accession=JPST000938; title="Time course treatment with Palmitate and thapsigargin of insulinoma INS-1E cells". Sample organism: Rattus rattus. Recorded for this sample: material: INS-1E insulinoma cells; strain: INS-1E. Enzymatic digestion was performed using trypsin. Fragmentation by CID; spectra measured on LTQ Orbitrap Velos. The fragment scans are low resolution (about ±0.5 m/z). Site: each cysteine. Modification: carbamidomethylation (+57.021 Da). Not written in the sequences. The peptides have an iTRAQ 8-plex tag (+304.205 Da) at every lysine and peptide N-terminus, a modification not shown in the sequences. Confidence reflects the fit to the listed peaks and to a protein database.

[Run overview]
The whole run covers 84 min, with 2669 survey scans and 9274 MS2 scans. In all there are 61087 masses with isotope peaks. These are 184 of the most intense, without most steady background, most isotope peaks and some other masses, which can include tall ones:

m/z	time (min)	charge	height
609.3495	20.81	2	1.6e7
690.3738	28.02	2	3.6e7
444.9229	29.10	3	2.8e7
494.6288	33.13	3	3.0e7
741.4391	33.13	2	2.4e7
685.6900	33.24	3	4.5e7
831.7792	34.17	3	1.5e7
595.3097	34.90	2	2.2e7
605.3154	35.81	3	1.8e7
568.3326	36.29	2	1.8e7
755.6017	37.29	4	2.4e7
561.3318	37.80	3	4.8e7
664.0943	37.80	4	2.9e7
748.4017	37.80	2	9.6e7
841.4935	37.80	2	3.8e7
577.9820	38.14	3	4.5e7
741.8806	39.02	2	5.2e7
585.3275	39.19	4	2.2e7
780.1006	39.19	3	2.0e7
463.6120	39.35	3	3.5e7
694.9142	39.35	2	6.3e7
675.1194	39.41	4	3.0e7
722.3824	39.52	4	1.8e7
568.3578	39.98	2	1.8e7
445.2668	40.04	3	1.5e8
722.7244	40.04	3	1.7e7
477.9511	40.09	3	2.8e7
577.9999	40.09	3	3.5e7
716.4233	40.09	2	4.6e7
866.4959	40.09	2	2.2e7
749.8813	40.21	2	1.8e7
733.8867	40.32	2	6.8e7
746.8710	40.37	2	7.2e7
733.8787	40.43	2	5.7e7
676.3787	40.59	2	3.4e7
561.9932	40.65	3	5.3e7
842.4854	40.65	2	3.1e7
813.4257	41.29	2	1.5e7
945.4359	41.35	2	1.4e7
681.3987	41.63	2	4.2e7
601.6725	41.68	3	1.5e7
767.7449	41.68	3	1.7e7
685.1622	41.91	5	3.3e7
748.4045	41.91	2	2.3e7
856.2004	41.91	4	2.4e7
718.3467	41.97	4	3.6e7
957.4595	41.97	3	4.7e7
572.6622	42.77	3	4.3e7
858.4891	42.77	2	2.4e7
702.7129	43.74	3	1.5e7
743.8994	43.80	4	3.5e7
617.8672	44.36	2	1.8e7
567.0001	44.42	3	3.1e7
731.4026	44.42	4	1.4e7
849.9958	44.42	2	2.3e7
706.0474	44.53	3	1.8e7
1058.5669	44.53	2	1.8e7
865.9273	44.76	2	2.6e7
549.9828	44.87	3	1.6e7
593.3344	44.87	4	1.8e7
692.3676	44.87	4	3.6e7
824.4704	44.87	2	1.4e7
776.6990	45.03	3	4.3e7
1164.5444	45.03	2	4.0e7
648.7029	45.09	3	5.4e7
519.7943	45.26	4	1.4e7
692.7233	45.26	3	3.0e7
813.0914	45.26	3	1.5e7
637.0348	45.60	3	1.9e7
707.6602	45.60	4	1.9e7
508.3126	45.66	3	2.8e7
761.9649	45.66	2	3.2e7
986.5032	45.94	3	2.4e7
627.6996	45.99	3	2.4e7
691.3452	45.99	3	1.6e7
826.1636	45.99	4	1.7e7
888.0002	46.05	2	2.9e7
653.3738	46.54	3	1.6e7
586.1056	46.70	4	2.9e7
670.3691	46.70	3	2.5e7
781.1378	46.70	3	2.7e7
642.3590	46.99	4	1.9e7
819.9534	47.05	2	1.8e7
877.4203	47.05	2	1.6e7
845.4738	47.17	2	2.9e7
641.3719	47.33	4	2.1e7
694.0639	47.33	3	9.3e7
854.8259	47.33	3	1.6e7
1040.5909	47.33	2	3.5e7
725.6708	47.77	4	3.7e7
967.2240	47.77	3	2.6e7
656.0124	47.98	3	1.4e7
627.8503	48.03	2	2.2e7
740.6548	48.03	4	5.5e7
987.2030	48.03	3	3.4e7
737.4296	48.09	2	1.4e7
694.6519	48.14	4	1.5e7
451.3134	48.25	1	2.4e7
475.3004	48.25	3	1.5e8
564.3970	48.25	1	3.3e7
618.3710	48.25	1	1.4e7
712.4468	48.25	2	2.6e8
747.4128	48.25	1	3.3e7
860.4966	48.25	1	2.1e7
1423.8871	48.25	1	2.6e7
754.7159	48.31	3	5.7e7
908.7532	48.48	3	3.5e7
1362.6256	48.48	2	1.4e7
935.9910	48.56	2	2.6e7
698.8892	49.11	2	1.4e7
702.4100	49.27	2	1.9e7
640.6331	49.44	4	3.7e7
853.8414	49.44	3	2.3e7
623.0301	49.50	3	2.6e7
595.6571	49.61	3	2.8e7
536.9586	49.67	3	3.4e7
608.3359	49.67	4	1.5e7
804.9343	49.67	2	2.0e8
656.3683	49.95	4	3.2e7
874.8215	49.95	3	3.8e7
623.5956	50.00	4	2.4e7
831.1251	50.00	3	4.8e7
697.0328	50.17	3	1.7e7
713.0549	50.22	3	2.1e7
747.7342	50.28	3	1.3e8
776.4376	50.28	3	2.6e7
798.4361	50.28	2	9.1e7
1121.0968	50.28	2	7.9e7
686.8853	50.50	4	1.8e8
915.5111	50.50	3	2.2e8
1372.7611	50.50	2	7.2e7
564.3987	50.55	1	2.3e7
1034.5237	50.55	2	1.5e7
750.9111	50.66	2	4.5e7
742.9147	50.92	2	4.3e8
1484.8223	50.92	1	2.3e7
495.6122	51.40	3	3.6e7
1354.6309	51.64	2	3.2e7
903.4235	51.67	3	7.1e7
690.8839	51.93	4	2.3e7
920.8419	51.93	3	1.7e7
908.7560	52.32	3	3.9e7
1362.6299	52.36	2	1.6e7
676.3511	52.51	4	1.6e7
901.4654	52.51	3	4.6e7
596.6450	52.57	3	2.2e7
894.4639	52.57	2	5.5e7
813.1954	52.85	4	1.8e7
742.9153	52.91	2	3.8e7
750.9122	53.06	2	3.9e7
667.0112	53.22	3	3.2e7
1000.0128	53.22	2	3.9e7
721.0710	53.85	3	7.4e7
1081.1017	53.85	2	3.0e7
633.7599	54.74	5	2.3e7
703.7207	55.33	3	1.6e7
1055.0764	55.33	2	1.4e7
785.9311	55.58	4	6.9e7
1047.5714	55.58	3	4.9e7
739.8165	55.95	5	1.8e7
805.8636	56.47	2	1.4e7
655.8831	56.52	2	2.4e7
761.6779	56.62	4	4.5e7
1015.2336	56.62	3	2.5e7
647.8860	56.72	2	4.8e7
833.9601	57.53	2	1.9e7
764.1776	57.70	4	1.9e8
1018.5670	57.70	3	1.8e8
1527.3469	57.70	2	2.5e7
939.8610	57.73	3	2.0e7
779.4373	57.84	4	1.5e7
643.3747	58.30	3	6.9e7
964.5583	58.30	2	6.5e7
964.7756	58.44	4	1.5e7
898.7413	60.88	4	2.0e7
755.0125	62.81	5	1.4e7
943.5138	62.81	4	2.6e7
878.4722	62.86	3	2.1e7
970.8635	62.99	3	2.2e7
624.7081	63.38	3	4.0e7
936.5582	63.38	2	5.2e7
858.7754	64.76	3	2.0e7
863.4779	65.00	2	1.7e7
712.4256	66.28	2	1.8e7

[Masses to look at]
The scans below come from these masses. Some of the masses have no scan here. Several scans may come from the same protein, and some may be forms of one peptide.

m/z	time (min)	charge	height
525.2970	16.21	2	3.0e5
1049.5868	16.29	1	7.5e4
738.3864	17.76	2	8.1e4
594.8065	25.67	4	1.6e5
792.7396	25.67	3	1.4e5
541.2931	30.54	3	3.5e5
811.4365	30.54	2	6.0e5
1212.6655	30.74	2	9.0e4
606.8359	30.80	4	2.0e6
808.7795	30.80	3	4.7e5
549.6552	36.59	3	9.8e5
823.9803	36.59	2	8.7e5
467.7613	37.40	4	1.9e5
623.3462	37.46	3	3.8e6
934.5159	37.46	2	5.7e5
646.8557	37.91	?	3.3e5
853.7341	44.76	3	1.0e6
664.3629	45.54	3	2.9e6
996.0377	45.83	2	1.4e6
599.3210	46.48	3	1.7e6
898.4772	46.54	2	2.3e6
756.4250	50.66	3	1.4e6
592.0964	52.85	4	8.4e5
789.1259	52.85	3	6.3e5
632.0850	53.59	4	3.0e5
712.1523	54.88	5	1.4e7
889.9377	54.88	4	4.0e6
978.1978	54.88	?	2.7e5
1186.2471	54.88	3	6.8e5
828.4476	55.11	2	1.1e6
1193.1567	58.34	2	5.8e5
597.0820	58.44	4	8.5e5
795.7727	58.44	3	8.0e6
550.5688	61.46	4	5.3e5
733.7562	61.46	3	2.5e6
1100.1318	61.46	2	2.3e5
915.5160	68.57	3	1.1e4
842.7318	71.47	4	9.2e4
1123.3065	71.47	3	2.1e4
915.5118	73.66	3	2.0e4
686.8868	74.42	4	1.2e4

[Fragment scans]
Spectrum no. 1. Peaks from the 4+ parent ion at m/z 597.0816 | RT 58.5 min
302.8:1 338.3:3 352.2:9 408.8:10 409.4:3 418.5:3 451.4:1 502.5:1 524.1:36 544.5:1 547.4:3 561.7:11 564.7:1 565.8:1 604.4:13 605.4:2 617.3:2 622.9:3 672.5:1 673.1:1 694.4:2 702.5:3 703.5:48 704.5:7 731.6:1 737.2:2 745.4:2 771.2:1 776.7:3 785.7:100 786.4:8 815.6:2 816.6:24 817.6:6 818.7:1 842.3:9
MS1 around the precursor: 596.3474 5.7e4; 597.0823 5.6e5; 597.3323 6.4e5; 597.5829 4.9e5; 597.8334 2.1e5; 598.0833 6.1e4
Interpretation: LEGVLPEVAQHYQDTLIR
ID confidence: 0.99
Not ruled out: none
Protein: IQ motif containing GTPase activating protein 1 (Iqgap1, A0A8I6AJK7, Rattus norvegicus)
Fragment matches: 785.7: y13(2+) | 703.5: b4 | 524.1: y13(3+) | 816.6: b5 | 604.4: b3 | 561.7: y14(3+) | 408.8: b5(2+) | 842.3: y14(2+) | 352.2: b4(2+) | 704.5: b4 13C | 817.6: b5 13C | 418.5: b1 | 547.4: b2 | 622.9: y10(2+) | 745.4: y6 | 617.3: y5 | 605.4: b3 13C

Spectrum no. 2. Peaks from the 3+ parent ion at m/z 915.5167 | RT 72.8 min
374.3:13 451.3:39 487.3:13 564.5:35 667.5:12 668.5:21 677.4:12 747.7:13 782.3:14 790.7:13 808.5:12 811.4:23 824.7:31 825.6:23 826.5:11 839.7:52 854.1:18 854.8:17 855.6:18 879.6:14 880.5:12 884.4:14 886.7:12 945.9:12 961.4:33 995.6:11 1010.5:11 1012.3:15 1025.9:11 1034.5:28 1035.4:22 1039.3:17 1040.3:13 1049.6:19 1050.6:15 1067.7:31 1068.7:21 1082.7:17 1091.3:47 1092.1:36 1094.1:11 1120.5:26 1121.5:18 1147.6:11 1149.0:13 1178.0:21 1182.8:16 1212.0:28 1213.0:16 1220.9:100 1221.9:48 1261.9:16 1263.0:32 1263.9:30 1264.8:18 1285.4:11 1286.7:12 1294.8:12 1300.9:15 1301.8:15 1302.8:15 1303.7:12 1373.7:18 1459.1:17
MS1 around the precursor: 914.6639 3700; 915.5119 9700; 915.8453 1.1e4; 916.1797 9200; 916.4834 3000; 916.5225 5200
Interpretation: SIYGEKFEDENFILK
ID confidence: 0.99
Not ruled out: none
Protein: Peptidyl-prolyl cis-trans isomerase A (Ppia, P10111, Rattus norvegicus)
Fragment matches: 839.7: b9(2+) | 1091.3: b13(2+) | 451.3: y1 | 564.5: y2 | 961.4: b11(2+) | 1067.7: y6 | 824.7: y4 | 1034.5: b12(2+) | 668.5: b3 | 1068.7: y6 13C | 1039.3: y12(2+) | 1182.8: y7 | 782.3: b8(2+) | 487.3: b2-18 | 1294.8: y8-17 | 677.4: y3 | 1286.7: b6 | 1147.6: b14(2+) | 1010.5: y11(2+)

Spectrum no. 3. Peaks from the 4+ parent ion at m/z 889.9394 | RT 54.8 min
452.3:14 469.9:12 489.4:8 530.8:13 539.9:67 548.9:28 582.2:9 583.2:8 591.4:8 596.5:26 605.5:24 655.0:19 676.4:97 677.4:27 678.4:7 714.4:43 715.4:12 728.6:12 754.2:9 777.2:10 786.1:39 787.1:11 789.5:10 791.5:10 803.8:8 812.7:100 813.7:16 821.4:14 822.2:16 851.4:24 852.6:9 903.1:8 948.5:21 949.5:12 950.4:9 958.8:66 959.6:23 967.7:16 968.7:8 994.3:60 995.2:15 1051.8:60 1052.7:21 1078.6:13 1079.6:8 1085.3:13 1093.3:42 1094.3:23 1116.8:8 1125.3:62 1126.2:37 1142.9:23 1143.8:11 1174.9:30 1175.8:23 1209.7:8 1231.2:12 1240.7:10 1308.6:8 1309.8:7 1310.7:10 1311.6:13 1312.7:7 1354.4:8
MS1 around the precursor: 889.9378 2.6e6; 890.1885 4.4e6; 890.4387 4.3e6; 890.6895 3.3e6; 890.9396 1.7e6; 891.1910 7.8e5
Interpretation: FFDHSGTLVM(ox)DAYEPEISRLHDSLATER
ID confidence: 0.99
Not ruled out: none
Protein: Signal peptidase complex subunit 2 (Spcs2, D3ZD11, Rattus norvegicus)
Fragment matches: 812.7: y14(2+) | 676.4: y6 | 958.8: y16(2+) | 1125.3: y19(2+) | 994.3: y17(2+) | 1051.8: y18(2+) or b25(3+) | 714.4: b3 | 786.1: b11(2+) | 1174.9: y20(2+) | 548.9: b7(2+) | 677.4: y6 13C | 851.4: b4 | 605.5: b8(2+) | 655.0: b9(2+) | 967.7: b14(2+) | 821.4: y21(3+) or b12(2+) | 452.3: b1 | 1078.6: b7-18 | 469.9: b5(2+) | 715.4: b3 13C | 728.6: b10(2+) | 1231.2: y21(2+) | 791.5: y7 | 852.6: b4 13C | 1079.6: b7-18 13C | 903.1: b13(2+) or y24(3+) | 1209.7: b8 | 1308.6: b9

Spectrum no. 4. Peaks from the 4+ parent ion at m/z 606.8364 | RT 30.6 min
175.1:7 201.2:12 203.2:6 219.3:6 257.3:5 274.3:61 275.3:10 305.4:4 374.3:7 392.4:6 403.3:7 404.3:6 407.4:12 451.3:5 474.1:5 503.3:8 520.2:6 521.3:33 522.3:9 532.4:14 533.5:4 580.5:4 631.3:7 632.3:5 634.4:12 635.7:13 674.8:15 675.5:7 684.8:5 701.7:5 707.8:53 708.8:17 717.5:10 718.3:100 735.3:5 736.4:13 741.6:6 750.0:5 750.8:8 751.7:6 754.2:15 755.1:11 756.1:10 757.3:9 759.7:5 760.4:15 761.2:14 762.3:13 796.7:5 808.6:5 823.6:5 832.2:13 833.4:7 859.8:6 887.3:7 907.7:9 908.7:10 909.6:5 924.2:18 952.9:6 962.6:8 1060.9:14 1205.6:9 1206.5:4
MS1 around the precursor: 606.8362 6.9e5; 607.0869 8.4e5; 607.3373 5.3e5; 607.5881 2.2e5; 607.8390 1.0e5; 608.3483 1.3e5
Interpretation: SEIQAEQDRKVEEVR
ID confidence: 0.99
Not ruled out: none
Protein: MICOS complex subunit Mic60 (Immt, Q3KR86, Rattus norvegicus)
Fragment matches: 274.3: y2 | 521.3: b2 | 674.8: b12(3+) | 532.4: y4 | 635.7: y13(3+) | 832.2: y11(2+) | 407.4: y7(3+) | 634.4: b3 | 522.3: b2 13C | 1205.6: b8 | 750.8: b14(3+) | 503.3: b2-18 | 962.6: b6 | 631.3: y5 | 403.3: y3 | 175.1: y1 | 257.3: y2-17 | 796.7: y10(2+) | 1206.5: b8 13C | 533.5: y4 13C

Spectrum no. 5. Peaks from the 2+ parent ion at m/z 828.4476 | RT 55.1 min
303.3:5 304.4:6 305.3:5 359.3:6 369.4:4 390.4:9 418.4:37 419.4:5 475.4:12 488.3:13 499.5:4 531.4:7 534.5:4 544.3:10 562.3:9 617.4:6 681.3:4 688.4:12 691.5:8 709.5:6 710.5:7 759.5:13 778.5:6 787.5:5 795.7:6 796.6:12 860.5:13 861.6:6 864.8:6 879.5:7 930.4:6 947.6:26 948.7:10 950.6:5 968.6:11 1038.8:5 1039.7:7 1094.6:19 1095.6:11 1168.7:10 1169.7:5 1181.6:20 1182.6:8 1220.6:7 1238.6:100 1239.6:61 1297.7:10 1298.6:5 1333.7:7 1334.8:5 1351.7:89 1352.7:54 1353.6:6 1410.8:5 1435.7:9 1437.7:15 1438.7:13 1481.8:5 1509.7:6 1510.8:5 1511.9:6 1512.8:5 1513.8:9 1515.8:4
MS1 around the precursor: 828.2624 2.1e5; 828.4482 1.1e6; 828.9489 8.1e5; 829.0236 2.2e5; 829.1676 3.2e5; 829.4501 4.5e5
Interpretation: LGSFSTAAEELAR
ID confidence: 0.99
Not ruled out: none
Protein: Disabled homolog 2-interacting protein (Dab2ip, Q6P730, Rattus norvegicus)
Fragment matches: 1238.6: y12 | 1239.6: y12 13C | 418.4: b1 | 947.6: y9 | 1181.6: y11 | 1094.6: y10 | 488.3: y4 | 759.5: y7 | 860.5: y8 | 475.4: b2 | 796.6: b5 | 688.4: y6 | 1095.6: y10 13C | 968.6: b7 | 544.3: b3-18 | 1168.7: b9 | 1297.7: b10 | 948.7: y9 13C | 390.4: a1 | 562.3: b3 | 691.5: b4-18 | 1182.6: y11 13C | 879.5: b6-18 | 1039.7: b8 | 1220.6: y12-18 | 359.3: y3 | 861.6: y8 13C | 617.4: y5 | 709.5: b4 | 778.5: b5-18 | 419.4: b1 13C | 1169.7: b9 13C | 1298.6: b10 13C | 950.6: b7-18 | 1410.8: b11 | 1481.8: b12 | 534.5: a3

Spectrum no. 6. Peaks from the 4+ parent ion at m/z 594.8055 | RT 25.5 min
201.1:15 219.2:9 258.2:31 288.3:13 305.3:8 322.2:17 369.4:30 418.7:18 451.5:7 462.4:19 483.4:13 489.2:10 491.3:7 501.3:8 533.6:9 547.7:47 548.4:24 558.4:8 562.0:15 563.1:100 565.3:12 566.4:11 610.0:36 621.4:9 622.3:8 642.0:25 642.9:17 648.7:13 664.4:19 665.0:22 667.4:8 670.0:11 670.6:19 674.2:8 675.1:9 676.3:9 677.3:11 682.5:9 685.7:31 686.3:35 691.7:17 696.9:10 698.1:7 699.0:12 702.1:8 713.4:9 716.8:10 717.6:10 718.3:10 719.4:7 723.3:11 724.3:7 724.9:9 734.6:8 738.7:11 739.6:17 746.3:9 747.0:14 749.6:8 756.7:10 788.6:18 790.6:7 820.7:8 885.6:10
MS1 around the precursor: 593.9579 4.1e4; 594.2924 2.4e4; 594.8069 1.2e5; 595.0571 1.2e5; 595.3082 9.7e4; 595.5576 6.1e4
Interpretation: KVEEVRDAM(ox)ENEM(ox)R
ID confidence: 0.99
Not ruled out: none
Protein: MICOS complex subunit Mic60 (Immt, Q3KR86, Rattus norvegicus)
Fragment matches: 547.7: b4(2+) or y13(3+) | 685.7: b12(3+) | 369.4: b1(2+) | 642.0: y10(2+) | 322.2: y2 | 565.3: y4 | 820.7: y13(2+) | 305.3: y2-17

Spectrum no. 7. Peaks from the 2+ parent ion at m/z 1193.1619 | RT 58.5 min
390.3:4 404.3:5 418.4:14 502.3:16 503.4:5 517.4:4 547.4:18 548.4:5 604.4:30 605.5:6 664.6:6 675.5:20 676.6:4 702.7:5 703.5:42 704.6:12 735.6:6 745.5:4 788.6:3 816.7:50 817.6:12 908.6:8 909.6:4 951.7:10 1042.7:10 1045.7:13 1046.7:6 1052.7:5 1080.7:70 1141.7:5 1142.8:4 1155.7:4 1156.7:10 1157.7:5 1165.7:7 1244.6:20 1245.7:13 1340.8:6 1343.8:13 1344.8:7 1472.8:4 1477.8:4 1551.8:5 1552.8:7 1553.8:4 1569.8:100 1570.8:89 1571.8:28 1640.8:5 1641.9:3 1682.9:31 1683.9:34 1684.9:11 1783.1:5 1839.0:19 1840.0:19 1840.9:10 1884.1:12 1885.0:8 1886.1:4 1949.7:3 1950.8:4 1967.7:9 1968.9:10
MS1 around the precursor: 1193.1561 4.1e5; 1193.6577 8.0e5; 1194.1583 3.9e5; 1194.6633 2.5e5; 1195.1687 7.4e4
Same neutral mass as scan 1, in a different charge state and at about the same time. Shared peaks include scan 1's b1, b2, b3, b4, b5 and y6.
Interpretation: LEGVLPEVAQHYQDTLIR
ID confidence: 0.99
Not ruled out: none
Protein: IQ motif containing GTPase activating protein 1 (Iqgap1, A0A8I6AJK7, Rattus norvegicus)
Fragment matches: 1569.8: y13 | 1570.8: y13 13C | 816.7: b5 | 703.5: b4 | 1683.9: y14 13C | 1682.9: y14 | 604.4: b3 | 1244.6: y10 | 675.5: a4 | 1839.0: y16 | 1840.0: y16 13C | 547.4: b2 | 502.3: y4 | 418.4: b1 | 1245.7: y10 13C | 1045.7: y8 | 1343.8: y11 | 704.6: b4 13C | 1884.1: b14 | 817.6: b5 13C | 1042.7: b7 | 1156.7: y9-17 | 1885.0: b14 13C | 908.6: y7 | 1344.8: y11 13C | 1552.8: y13-17 | 1046.7: y8 13C | 1340.8: b10 | 605.5: b3 13C | 1551.8: y13-18 | 503.4: y4 13C | 1141.7: b8 | 548.4: b2 13C | 1640.8: b12 | 1157.7: y9-17 13C | 745.5: y6 | 1477.8: b11 | 1142.8: b8 13C | 390.3: a1 | 1553.8: y13-17 13C | 1472.8: y12 | 909.6: y7 13C | 1155.7: y9-18 | 788.6: a5 | 1641.9: b12 13C

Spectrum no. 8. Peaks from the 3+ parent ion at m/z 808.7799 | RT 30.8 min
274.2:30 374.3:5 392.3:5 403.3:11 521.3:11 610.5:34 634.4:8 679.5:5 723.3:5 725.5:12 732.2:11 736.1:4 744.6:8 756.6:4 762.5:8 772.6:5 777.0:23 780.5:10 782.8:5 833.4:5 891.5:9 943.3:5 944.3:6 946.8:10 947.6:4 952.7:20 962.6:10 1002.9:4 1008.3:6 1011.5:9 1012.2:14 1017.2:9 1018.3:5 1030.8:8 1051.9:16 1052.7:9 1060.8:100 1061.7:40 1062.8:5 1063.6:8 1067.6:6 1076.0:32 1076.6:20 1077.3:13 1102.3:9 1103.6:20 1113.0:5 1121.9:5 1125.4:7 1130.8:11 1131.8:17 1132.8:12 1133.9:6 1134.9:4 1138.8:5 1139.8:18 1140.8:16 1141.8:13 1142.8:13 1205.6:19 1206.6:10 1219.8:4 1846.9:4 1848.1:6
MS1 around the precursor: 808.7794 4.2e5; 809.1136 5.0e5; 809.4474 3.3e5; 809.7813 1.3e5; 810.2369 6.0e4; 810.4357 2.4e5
Same neutral mass as scan 4, at another charge and at about the same time. Recurring here: scan 4's b2, b3, b6, b8, y2 and y3.
Interpretation: SEIQAEQDRKVEEVR
ID confidence: 0.99
Not ruled out: none
Protein: MICOS complex subunit Mic60 (Immt, Q3KR86, Rattus norvegicus)
Fragment matches: 610.5: y7(2+) | 1076.0: b13(2+) | 274.2: y2 | 952.7: y13(2+) | 1205.6: b8 | 521.3: b2 | 403.3: y3 | 732.2: y9(2+) | 962.6: b6 | 1206.6: b8 13C | 1017.2: y14(2+) | 1011.5: b12(2+) | 634.4: b3 | 1063.6: y6 | 762.5: b4 | 392.3: b1 | 833.4: b5 | 1219.8: y7

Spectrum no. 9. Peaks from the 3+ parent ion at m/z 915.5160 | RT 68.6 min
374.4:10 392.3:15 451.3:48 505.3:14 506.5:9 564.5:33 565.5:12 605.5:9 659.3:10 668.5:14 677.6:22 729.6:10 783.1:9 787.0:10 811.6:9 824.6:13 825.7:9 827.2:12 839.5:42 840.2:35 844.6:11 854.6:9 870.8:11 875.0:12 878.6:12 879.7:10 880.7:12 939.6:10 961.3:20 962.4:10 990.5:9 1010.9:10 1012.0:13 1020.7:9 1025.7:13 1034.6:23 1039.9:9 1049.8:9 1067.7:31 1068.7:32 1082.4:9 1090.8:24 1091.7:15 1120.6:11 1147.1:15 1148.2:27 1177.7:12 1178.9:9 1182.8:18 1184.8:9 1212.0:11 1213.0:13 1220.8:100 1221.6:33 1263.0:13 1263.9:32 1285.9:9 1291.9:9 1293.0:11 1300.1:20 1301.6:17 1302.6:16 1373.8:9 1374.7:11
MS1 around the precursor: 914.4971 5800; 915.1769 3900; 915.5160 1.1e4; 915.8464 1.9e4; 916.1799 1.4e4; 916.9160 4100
The same precursor as scan 2, but 4 min earlier. Shared peaks include scan 2's b12(2+), y1, y2, y3, y4, y6, y7 and y11(2+).
Interpretation: SIYGEKFEDENFILK
ID confidence: 0.99
Not ruled out: none
Protein: Peptidyl-prolyl cis-trans isomerase A (Ppia, P10111, Rattus norvegicus)
Fragment matches: 451.3: y1 | 839.5: b9(2+) | 564.5: y2 | 1067.7: y6 | 1034.6: b12(2+) | 677.6: y3 | 961.3: b11(2+) | 1182.8: y7 | 392.3: b1 | 505.3: b2 | 668.5: b3 | 1025.7: b12-18(2+) | 824.6: y4 | 565.5: y2 13C | 1120.6: y13(2+) | 1010.9: y11(2+) | 854.6: b5 | 825.7: y4 13C

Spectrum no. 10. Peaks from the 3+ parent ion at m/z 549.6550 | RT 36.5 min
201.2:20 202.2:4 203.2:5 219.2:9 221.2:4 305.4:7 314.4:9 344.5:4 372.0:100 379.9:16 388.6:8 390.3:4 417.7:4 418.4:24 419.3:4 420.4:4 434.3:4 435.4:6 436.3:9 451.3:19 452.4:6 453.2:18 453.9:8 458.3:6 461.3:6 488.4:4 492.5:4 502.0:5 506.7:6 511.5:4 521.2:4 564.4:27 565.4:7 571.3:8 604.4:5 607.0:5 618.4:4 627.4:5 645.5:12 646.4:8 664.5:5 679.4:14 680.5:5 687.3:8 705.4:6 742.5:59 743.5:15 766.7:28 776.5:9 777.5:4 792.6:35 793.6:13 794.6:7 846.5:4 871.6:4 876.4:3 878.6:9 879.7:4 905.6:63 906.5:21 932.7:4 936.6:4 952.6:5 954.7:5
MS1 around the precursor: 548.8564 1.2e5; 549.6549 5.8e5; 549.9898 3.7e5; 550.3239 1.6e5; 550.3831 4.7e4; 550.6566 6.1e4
Interpretation: IEASAEPPKP
ID confidence: 0.99
Not ruled out: none
Protein: Opioid growth factor receptor (Ogfr, Q9QXY4, Rattus norvegicus)
Fragment matches: 372.0: y4(2+) | 905.6: b6 | 742.5: y4 | 766.7: b9(2+) | 418.4: b1 | 906.5: b6 13C | 453.2: b6(2+) | 379.9: b5-18(2+) | 743.5: y4 13C | 645.5: y3 | 776.5: b5 | 436.3: y5(2+) | 705.4: b4 | 502.0: b7(2+) | 618.4: b3 | 871.6: y5 | 777.5: b5 13C | 390.3: a1 | 419.3: b1 13C

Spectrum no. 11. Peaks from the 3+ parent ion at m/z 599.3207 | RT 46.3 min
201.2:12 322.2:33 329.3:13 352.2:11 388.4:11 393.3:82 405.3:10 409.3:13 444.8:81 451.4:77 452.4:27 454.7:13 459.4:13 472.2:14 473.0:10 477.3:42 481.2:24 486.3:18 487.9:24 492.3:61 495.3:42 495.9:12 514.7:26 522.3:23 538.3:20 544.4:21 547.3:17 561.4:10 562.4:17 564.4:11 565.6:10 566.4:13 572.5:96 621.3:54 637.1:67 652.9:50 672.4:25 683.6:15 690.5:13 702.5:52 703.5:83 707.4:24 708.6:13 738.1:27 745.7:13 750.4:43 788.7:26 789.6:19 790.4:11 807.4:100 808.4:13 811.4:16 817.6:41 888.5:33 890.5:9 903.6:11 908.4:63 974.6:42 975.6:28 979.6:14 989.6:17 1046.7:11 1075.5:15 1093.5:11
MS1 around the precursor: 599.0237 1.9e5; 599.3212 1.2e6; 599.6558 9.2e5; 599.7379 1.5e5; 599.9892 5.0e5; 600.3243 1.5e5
Interpretation: TALINATGEEVAM(ox)R
ID confidence: 0.99
Not ruled out: none
Protein: Prelamin-A/C (Lmna, P48679, Rattus norvegicus)
Fragment matches: 807.4: y7 | 703.5: b4 | 393.3: y3 | 908.4: y8 | 492.3: y4 | 621.3: y5 | 702.5: b11(2+) | 652.9: b10(2+) | 750.4: y6 | 495.3: b7(2+) | 477.3: b2 | 817.6: b5 | 322.2: y2 | 888.5: b6 | 738.1: b12(2+) | 486.3: b7-18(2+) | 562.4: a3 | 989.6: b7 | 547.3: y10(2+) | 811.4: b13(2+) | 1075.5: y10-18 | 979.6: y9 | 808.4: y7 13C | 454.7: y8(2+) | 459.4: b2-18 | 1046.7: b8 | 1093.5: y10 | 890.5: y8-18

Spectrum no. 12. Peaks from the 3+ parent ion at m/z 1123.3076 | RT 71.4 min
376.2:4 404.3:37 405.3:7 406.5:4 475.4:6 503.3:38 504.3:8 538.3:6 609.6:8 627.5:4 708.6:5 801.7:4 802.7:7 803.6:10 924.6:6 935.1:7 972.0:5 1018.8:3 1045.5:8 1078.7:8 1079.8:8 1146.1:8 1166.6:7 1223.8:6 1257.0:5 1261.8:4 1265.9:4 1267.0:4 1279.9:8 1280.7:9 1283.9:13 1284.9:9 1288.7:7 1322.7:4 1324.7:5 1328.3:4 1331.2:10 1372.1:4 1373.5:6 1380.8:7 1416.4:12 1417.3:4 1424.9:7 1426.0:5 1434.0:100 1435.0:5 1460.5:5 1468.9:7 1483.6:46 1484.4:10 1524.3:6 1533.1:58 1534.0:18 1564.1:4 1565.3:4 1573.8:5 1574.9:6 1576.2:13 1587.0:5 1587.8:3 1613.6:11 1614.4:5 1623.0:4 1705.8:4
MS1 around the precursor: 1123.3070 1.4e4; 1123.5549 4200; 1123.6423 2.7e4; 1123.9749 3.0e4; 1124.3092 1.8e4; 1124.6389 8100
Interpretation: VVPSDLYPLVLGFLRDNQLSEVASK
ID confidence: 0.99
Not ruled out: none
Protein: Nucleolar and coiled-body phosphoprotein 1 (Nolc1, P41777, Rattus norvegicus)
Fragment matches: 1533.1: y11-18 | 503.3: b2 | 404.3: b1 | 1534.0: y11-18 13C | 1283.9: y20(2+) | 1331.2: b21(2+) | 1078.7: b7 | 1279.9: y9 | 1146.1: y18(2+) | 504.3: b2 13C | 609.6: y3 | 802.7: b5 | 405.3: b1 13C | 1288.7: b9 | 538.3: y2 | 475.4: a2 | 924.6: y6 | 708.6: y4 | 1261.8: y9-18

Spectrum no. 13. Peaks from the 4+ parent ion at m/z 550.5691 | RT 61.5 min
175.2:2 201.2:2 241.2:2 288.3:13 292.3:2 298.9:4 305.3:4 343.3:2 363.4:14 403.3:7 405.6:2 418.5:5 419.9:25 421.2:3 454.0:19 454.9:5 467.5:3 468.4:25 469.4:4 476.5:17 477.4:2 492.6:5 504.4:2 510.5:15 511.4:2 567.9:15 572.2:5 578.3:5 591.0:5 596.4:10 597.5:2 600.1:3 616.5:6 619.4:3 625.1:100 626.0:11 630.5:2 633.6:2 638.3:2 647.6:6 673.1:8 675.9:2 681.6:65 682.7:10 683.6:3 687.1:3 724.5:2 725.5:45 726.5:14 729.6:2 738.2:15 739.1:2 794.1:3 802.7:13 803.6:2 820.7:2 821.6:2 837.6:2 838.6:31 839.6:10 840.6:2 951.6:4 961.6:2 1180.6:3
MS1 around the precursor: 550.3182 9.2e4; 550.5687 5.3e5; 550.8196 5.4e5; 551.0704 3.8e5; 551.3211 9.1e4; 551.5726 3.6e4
Interpretation: YQELINDIAKDIR
ID confidence: 0.99
Not ruled out: none
Protein: IQ motif containing GTPase activating protein 1 (Iqgap1, A0A8I6AJK7, Rattus norvegicus)
Fragment matches: 625.1: y8(2+) | 681.6: y9(2+) | 725.5: b3 | 838.6: b4 | 468.4: b1 | 419.9: b4(2+) | 454.0: y5(2+) | 476.5: b5(2+) | 567.9: y7(2+) | 738.2: y10(2+) | 510.5: y6(2+) | 363.4: b3(2+) | 726.5: b3 13C | 802.7: y11(2+) | 288.3: y2 | 839.6: b4 13C | 596.4: b2 | 403.3: y3 | 647.6: b8(2+) | 418.5: y4(2+) | 591.0: b7(2+) | 469.4: b1 13C | 951.6: b5 | 1180.6: b7 | 821.6: b4-17 | 175.2: y1 | 597.5: b2 13C

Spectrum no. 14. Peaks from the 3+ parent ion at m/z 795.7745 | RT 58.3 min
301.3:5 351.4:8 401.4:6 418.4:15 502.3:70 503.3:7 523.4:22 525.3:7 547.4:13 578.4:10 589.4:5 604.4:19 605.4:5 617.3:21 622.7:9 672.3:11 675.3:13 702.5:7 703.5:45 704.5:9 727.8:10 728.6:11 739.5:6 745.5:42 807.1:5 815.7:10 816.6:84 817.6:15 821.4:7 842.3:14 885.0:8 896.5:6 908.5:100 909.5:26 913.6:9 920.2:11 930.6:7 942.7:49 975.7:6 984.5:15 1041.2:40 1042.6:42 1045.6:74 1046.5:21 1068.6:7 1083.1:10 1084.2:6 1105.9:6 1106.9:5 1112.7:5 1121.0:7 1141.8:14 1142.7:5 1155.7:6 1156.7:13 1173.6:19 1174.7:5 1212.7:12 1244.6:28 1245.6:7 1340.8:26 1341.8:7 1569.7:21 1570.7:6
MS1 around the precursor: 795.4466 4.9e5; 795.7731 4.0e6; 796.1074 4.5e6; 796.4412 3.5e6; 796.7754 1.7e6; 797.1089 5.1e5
The same neutral mass as scan 1, in a different charge state and at about the same time. Shared peaks include scan 1's b2, b3, b4, b5, y5, y6, y10(2+) and y14(2+).
Interpretation: LEGVLPEVAQHYQDTLIR
ID confidence: 0.99
Not ruled out: none
Protein: IQ motif containing GTPase activating protein 1 (Iqgap1, A0A8I6AJK7, Rattus norvegicus)
Fragment matches: 908.5: y7 | 816.6: b5 | 1045.6: y8 | 502.3: y4 | 942.7: b14(2+) | 703.5: b4 | 745.5: y6 | 1042.6: b7 | 1244.6: y10 | 1340.8: b10 | 909.5: y7 13C | 523.4: y8(2+) | 1569.7: y13 | 617.3: y5 | 1046.5: y8 13C | 1173.6: y9 | 604.4: b3 | 418.4: b1 | 817.6: b5 13C | 1141.8: b8 | 842.3: y14(2+) | 547.4: b2 | 1212.7: b9 | 672.3: y11(2+) | 920.2: y16(2+) | 578.4: y9-18(2+) | 913.6: b6 | 704.5: b4 13C | 622.7: y10(2+) | 885.0: b13(2+) | 1341.8: b10 13C | 503.3: y4 13C | 1245.6: y10 13C | 739.5: b11(2+) | 401.4: y3 | 1570.7: y13 13C | 1155.7: y9-18 | 975.7: y17-18(2+) | 1142.7: b8 13C | 1174.7: y9 13C | 605.4: b3 13C

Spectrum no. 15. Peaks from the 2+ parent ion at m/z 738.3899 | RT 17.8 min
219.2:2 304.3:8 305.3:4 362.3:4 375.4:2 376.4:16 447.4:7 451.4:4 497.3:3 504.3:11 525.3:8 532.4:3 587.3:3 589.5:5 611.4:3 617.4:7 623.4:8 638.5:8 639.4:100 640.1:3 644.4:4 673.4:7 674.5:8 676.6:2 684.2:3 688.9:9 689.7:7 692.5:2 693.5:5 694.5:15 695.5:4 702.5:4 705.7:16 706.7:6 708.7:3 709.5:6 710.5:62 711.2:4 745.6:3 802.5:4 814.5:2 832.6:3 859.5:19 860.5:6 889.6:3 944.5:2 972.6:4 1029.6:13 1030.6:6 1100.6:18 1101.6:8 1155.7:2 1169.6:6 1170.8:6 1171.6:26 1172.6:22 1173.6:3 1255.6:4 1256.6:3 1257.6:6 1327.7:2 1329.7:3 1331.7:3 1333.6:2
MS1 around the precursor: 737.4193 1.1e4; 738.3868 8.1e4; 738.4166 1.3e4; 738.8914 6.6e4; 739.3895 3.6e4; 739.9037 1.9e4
Interpretation: AAGIGASGPGEER
ID confidence: 0.99
Not ruled out: none
Protein: Myosin light chain kinase, smooth muscle (Mylk, D3ZFU9, Rattus norvegicus)
Fragment matches: 859.5: y9 | 1100.6: y12 | 376.4: b1 | 1029.6: y11 | 504.3: b3 | 1101.6: y12 13C | 674.5: b5 | 304.3: y2 | 617.4: b4 | 447.4: b2 | 860.5: y9 13C | 1030.6: y11 13C | 589.5: a4 | 644.4: y6 | 972.6: y10 | 802.5: y8 | 587.3: y5 | 889.6: b8 | 745.6: b6 | 832.6: b7 | 814.5: b7-18

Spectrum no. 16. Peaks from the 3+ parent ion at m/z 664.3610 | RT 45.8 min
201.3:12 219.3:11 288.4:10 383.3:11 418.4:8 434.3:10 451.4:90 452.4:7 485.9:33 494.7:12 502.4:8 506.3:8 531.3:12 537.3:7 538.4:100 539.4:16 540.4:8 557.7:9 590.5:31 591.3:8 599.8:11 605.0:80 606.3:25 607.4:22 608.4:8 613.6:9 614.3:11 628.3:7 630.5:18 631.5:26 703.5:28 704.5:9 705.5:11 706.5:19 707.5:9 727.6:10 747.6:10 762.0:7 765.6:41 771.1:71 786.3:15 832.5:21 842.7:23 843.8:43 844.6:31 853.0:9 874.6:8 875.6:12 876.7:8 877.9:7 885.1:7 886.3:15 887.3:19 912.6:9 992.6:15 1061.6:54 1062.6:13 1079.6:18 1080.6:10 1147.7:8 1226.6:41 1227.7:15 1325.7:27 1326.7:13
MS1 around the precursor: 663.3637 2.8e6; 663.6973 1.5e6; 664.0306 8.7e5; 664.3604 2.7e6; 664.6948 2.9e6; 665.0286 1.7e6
Interpretation: EGVIECSFVQSK
ID confidence: 0.99
Not ruled out: none
Protein: Malate dehydrogenase, mitochondrial (Mdh2, P04636, Rattus norvegicus)
Fragment matches: 538.4: y2 | 451.4: y1 | 605.0: b8-18(2+) | 771.1: b11(2+) | 1061.6: b7-18 | 1226.6: b8 | 765.6: y4 | 590.5: b3 | 703.5: b4 | 1325.7: b9 | 832.5: b5 | 1079.6: b7 | 539.4: y2 13C | 1227.7: b8 13C | 992.6: b6 | 1062.6: b7-18 13C | 1326.7: b9 13C | 531.3: b7-18(2+) | 383.3: y4(2+) | 1080.6: b7 13C | 727.6: b10(2+) | 434.3: b1 | 747.6: y4-18 | 912.6: y5 | 704.5: b4 13C | 591.3: b3 13C | 452.4: y1 13C | 762.0: b11-18(2+)

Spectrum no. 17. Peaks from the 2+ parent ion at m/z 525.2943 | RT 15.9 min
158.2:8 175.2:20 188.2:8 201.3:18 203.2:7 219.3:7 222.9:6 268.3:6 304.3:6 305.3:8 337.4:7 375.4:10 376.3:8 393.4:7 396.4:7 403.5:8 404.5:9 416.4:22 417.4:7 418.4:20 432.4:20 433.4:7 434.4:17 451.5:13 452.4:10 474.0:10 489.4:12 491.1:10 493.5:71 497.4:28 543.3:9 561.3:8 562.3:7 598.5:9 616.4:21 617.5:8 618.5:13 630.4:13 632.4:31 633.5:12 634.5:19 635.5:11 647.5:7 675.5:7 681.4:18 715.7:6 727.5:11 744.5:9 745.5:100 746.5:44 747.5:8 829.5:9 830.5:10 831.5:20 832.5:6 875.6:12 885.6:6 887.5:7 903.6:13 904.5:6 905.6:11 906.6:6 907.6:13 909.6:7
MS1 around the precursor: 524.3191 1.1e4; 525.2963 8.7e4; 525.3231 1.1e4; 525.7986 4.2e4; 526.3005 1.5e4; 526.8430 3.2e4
Interpretation: LAEGAER
ID confidence: 0.98
Not ruled out: none
Protein: Coatomer subunit beta' (Copb2, O35142, Rattus norvegicus)
Fragment matches: 632.4: y6 | 418.4: b1 | 432.4: y4 | 175.2: y1 | 618.5: b3 | 489.4: b2 | 875.6: b6 | 633.5: y6 13C | 375.4: y3 | 543.3: y5-18 | 561.3: y5 | 158.2: y1-17 | 433.4: y4 13C | 647.5: a4 | 675.5: b4 | 304.3: y2

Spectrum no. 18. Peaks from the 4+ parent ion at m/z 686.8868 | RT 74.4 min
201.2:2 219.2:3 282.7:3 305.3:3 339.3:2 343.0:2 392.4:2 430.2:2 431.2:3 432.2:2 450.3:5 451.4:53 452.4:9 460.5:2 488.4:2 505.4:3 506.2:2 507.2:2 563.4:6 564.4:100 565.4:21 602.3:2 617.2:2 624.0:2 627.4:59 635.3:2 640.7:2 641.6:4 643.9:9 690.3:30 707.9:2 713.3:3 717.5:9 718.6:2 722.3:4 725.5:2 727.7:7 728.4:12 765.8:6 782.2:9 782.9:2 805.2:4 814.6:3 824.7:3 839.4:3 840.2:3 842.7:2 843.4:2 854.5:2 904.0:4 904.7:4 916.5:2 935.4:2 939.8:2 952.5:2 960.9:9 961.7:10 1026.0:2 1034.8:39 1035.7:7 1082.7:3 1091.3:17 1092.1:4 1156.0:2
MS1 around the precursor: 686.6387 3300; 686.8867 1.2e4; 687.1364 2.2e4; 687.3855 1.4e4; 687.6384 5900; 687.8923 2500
The same neutral mass as scan 9, at another charge, but 6 min later. Recurring here: scan 9's b2, b5, b9(2+), b11(2+), b12(2+), y1, y2 and y4.
Interpretation: SIYGEKFEDENFILK
ID confidence: 0.99
Not ruled out: none
Protein: Peptidyl-prolyl cis-trans isomerase A (Ppia, P10111, Rattus norvegicus)
Fragment matches: 564.4: y2 | 451.4: y1 | 1034.8: b12(2+) | 565.4: y2 13C | 1091.3: b13(2+) | 452.4: y1 13C | 782.2: b8(2+) | 643.9: b6(2+) | 717.5: b7(2+) | 960.9: b11(2+) | 904.0: b10(2+) | 839.4: b9(2+) | 824.7: y4 | 505.4: b2 | 282.7: y2(2+) | 392.4: b1 | 854.5: b5 | 725.5: b4

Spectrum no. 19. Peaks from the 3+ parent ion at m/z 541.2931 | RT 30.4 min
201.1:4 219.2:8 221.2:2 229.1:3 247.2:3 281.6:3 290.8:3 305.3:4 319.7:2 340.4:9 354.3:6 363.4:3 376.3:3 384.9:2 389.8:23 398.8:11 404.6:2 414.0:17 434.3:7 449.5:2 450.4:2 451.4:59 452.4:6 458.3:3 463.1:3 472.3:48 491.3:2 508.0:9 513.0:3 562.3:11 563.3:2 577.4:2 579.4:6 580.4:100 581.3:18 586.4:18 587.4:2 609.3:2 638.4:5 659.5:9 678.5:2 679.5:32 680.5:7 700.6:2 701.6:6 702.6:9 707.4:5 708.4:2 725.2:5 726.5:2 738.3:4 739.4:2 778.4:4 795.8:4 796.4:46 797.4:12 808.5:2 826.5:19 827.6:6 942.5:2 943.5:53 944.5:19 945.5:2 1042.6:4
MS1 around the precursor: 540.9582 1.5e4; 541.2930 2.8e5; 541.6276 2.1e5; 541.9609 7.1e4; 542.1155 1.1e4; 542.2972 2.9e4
Interpretation: EGM(ox)SAFVEK
ID confidence: 0.99
Not ruled out: none
Protein: Enoyl-CoA hydratase, mitochondrial (Echs1, P14604, Rattus norvegicus)
Fragment matches: 580.4: y2 | 451.4: y1 | 943.5: b6 | 472.3: b6(2+) | 796.4: b5 | 679.5: y3 | 389.8: b5-18(2+) | 826.5: y4 | 944.5: b6 13C | 581.3: y2 13C | 414.0: y4(2+) | 797.4: b5 13C | 398.8: b5(2+) | 562.3: y2-18 | 340.4: y3(2+) | 680.5: y3 13C | 452.4: y1 13C | 827.6: y4 13C | 354.3: b4-18(2+) | 707.4: b4-18 | 725.2: b4 | 638.4: b3 | 1042.6: b7 | 778.4: b5-18 | 513.0: b7-18(2+) | 290.8: y2(2+) | 363.4: b4(2+) | 577.4: b8-18(2+) | 563.3: y2-18 13C | 491.3: b2 | 708.4: b4-18 13C

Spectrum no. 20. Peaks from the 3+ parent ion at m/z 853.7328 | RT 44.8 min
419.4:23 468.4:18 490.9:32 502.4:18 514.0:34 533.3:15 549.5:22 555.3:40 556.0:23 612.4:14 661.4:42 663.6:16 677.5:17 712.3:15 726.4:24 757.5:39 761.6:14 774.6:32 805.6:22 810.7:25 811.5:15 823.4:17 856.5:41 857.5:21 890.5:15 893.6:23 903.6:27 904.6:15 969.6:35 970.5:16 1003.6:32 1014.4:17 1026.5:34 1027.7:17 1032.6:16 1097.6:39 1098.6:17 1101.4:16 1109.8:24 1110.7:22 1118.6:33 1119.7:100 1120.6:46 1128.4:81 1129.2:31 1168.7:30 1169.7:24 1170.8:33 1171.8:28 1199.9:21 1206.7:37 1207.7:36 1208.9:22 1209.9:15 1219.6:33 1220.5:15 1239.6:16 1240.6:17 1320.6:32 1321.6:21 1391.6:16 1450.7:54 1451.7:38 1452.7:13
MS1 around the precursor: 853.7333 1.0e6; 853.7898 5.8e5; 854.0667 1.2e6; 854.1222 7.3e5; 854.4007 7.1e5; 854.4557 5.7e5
Interpretation: YCEVLGAAATTDYNNNHEGR
ID confidence: 0.99
Not ruled out: none
Protein: Large proline-rich protein BAG6 (Bag6, Q6MG49, Rattus norvegicus)
Fragment matches: 856.5: b4 | 757.5: b3 | 1097.6: b7 | 969.6: b5 | 1026.5: b6 | 1118.6: y9 | 1219.6: y10 | 1003.6: y8 | 1320.6: y11 | 1168.7: b8 | 1169.7: b8 13C | 726.4: y6 | 549.5: b7(2+) | 1321.6: y11 13C | 857.5: b4 13C | 502.4: y8(2+) | 468.4: b1 | 1027.7: b6 13C | 1098.6: b7 13C | 823.4: y7-17 | 970.5: b5 13C | 1239.6: b9 | 1391.6: y12 | 1220.5: y10 13C | 612.4: y5

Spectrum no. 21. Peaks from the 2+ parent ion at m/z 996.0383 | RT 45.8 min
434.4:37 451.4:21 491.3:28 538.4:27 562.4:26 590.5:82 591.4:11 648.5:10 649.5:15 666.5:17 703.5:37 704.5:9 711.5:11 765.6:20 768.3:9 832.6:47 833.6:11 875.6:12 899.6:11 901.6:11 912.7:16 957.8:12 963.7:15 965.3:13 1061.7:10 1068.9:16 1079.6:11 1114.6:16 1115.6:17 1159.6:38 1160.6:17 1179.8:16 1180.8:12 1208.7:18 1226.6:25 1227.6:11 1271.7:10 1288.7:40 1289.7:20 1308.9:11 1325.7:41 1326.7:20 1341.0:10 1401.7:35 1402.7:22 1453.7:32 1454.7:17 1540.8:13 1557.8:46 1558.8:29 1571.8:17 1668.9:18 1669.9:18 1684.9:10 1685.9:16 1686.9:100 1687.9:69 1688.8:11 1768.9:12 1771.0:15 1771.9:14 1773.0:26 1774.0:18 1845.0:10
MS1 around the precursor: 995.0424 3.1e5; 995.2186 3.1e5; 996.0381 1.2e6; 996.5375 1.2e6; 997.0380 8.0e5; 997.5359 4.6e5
The same neutral mass as scan 16, at another charge and at about the same time. Recurring here: scan 16's b5, b7, b8, b9, y1, y2, y4 and y5.
Interpretation: EGVIECSFVQSK
ID confidence: 0.99
Not ruled out: none
Protein: Malate dehydrogenase, mitochondrial (Mdh2, P04636, Rattus norvegicus)
Fragment matches: 590.5: b3 | 832.6: b5 | 1557.8: y11 | 1325.7: b9 | 1288.7: y8 | 1159.6: y7 | 703.5: b4 | 434.4: b1 | 1401.7: y9 | 1453.7: b10 | 1558.8: y11 13C | 491.3: b2 | 538.4: y2 | 562.4: a3 | 1226.6: b8 | 1402.7: y9 13C | 451.4: y1 | 1289.7: y8 13C | 765.6: y4 | 1326.7: b9 13C | 1208.7: b8-18 | 666.5: y3 | 1160.6: y7 13C | 1454.7: b10 13C | 912.7: y5 | 649.5: y3-17 | 1540.8: b11 | 1227.6: b8 13C | 1079.6: b7 | 591.4: b3 13C | 833.6: b5 13C | 1271.7: y8-17 | 648.5: y3-18 | 704.5: b4 13C

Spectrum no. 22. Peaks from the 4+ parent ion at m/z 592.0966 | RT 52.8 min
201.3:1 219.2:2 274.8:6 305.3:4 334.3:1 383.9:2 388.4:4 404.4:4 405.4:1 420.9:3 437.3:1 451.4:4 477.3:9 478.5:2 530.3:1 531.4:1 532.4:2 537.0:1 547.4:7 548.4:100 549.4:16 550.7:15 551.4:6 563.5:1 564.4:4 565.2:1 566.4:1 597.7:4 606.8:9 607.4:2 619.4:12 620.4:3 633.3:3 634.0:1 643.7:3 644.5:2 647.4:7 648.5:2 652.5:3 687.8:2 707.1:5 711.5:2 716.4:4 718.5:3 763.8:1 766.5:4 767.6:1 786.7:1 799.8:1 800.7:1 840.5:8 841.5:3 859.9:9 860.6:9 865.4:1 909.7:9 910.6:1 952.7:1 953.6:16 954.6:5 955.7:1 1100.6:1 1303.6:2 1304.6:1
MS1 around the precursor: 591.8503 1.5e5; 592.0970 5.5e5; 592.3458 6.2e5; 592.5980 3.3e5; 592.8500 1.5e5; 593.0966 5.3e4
Interpretation: VCFELFADKVPK
ID confidence: 0.99
Not ruled out: none
Protein: Peptidyl-prolyl cis-trans isomerase A (Ppia, P10111, Rattus norvegicus)
Fragment matches: 548.4: y2 | 953.6: b5 | 549.4: y2 13C | 550.7: b6(2+) | 909.7: b10(2+) | 859.9: b9(2+) | 477.3: b5(2+) | 840.5: b4 | 647.4: y3 | 274.8: y2(2+) | 954.6: b5 13C | 707.1: y7(2+) | 451.4: y1 | 404.4: b1 | 564.4: b2 | 841.5: b4 13C | 648.5: y3 13C | 1100.6: b6 | 405.4: b1 13C | 565.2: b2 13C

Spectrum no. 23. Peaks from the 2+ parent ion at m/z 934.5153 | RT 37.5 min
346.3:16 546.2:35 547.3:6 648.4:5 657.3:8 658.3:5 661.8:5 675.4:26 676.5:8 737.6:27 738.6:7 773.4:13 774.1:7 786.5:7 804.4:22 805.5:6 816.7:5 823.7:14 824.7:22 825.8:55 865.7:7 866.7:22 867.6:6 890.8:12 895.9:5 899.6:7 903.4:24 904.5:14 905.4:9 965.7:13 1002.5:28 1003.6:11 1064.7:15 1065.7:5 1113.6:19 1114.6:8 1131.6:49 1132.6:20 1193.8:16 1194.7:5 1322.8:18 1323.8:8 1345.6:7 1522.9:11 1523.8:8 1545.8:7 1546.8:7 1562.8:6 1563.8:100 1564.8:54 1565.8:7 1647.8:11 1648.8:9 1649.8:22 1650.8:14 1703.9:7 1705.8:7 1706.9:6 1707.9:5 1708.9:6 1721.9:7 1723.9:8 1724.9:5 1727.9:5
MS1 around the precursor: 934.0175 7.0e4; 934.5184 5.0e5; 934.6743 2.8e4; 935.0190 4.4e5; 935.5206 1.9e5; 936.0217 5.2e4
Interpretation: KEVVEEAENGR
ID confidence: 0.99
Not ruled out: none
Protein: Prothymosin alpha (Ptma, P06302, Rattus norvegicus)
Fragment matches: 1131.6: y10 | 546.2: y5 | 1002.5: y9 | 737.6: b1 | 675.4: y6 | 903.4: y8 | 804.4: y7 | 866.7: b2 | 1132.6: y10 13C | 1113.6: y10-18 | 1322.8: b6 | 346.3: y3 | 1193.8: b5 | 1064.7: b4 | 904.5: y8 13C | 965.7: b3 | 1003.6: y9 13C | 1522.9: b8 | 1114.6: y10-18 13C | 657.3: y6-18 | 1523.8: b8 13C | 1323.8: b6 13C | 676.5: y6 13C | 786.5: y7-18 | 738.6: b1 13C | 805.5: y7 13C | 547.3: y5 13C | 867.6: b2 13C | 1194.7: b5 13C | 1065.7: b4 13C

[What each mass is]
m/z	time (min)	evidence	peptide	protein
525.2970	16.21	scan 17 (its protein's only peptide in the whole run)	LAEGAER	Copb2 (rests on one peptide)
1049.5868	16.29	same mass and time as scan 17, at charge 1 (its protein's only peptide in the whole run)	LAEGAER	Copb2 (rests on one peptide)
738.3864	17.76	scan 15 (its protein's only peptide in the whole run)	AAGIGASGPGEER	Mylk (rests on one peptide)
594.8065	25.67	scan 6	KVEEVRDAM(ox)ENEM(ox)R	Immt
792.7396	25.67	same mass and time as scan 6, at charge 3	KVEEVRDAM(ox)ENEM(ox)R	Immt
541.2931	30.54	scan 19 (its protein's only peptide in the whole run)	EGM(ox)SAFVEK	Echs1 (rests on one peptide)
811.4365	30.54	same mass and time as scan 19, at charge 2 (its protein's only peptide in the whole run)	EGM(ox)SAFVEK	Echs1 (rests on one peptide)
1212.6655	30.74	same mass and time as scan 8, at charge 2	SEIQAEQDRKVEEVR	Immt
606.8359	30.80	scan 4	SEIQAEQDRKVEEVR	Immt
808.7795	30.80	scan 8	SEIQAEQDRKVEEVR	Immt
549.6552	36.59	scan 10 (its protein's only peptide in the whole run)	IEASAEPPKP	Ogfr (rests on one peptide)
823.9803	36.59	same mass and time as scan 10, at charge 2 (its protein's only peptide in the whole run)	IEASAEPPKP	Ogfr (rests on one peptide)
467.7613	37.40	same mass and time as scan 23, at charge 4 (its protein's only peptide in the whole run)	KEVVEEAENGR	Ptma (rests on one peptide)
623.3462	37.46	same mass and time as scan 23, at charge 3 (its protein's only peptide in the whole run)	KEVVEEAENGR	Ptma (rests on one peptide)
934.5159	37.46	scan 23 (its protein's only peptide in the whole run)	KEVVEEAENGR	Ptma (rests on one peptide)
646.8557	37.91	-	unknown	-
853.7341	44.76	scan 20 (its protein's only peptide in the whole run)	YCEVLGAAATTDYNNNHEGR	Bag6 (rests on one peptide)
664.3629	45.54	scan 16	EGVIECSFVQSK	Mdh2
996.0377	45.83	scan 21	EGVIECSFVQSK	Mdh2
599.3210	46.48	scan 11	TALINATGEEVAM(ox)R	Lmna
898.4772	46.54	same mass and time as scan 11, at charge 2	TALINATGEEVAM(ox)R	Lmna
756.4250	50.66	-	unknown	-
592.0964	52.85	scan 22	VCFELFADKVPK	Ppia
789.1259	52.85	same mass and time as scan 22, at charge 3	VCFELFADKVPK	Ppia
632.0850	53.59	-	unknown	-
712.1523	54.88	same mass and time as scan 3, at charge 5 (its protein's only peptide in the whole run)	FFDHSGTLVM(ox)DAYEPEISRLHDSLATER	Spcs2 (rests on one peptide)
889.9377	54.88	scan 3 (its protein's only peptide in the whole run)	FFDHSGTLVM(ox)DAYEPEISRLHDSLATER	Spcs2 (rests on one peptide)
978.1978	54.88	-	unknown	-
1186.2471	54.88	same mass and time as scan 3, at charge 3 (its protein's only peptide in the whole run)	FFDHSGTLVM(ox)DAYEPEISRLHDSLATER	Spcs2 (rests on one peptide)
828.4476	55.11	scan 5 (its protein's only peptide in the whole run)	LGSFSTAAEELAR	Dab2ip (rests on one peptide)
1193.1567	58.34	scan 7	LEGVLPEVAQHYQDTLIR	Iqgap1
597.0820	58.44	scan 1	LEGVLPEVAQHYQDTLIR	Iqgap1
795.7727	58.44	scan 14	LEGVLPEVAQHYQDTLIR	Iqgap1
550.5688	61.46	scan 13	YQELINDIAKDIR	Iqgap1
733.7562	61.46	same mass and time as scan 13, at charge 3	YQELINDIAKDIR	Iqgap1
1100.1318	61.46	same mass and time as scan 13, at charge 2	YQELINDIAKDIR	Iqgap1
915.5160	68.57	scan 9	SIYGEKFEDENFILK	Ppia
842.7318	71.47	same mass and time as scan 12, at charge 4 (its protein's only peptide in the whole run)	VVPSDLYPLVLGFLRDNQLSEVASK	Nolc1 (rests on one peptide)
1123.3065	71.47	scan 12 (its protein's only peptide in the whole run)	VVPSDLYPLVLGFLRDNQLSEVASK	Nolc1 (rests on one peptide)
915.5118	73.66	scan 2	SIYGEKFEDENFILK	Ppia
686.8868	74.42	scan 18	SIYGEKFEDENFILK	Ppia

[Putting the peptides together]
- Scans 1, 7, 13 and 14: 2 peptides of IQ motif containing GTPase activating protein 1 (Iqgap1, A0A8I6AJK7, Rattus norvegicus). These scans cover residues 687-704 and 1597-1609 of its 1776 residues.
- Scans 2, 9, 18 and 22: 2 peptides of Peptidyl-prolyl cis-trans isomerase A (Ppia, P10111, Rattus norvegicus). These scans cover residues 20-31 and 77-91 of its 164 residues.
- Scans 4, 6 and 8: 2 peptides of MICOS complex subunit Mic60 (Immt, Q3KR86, Rattus norvegicus). These scans cover residues 410-432 of its 609 residues.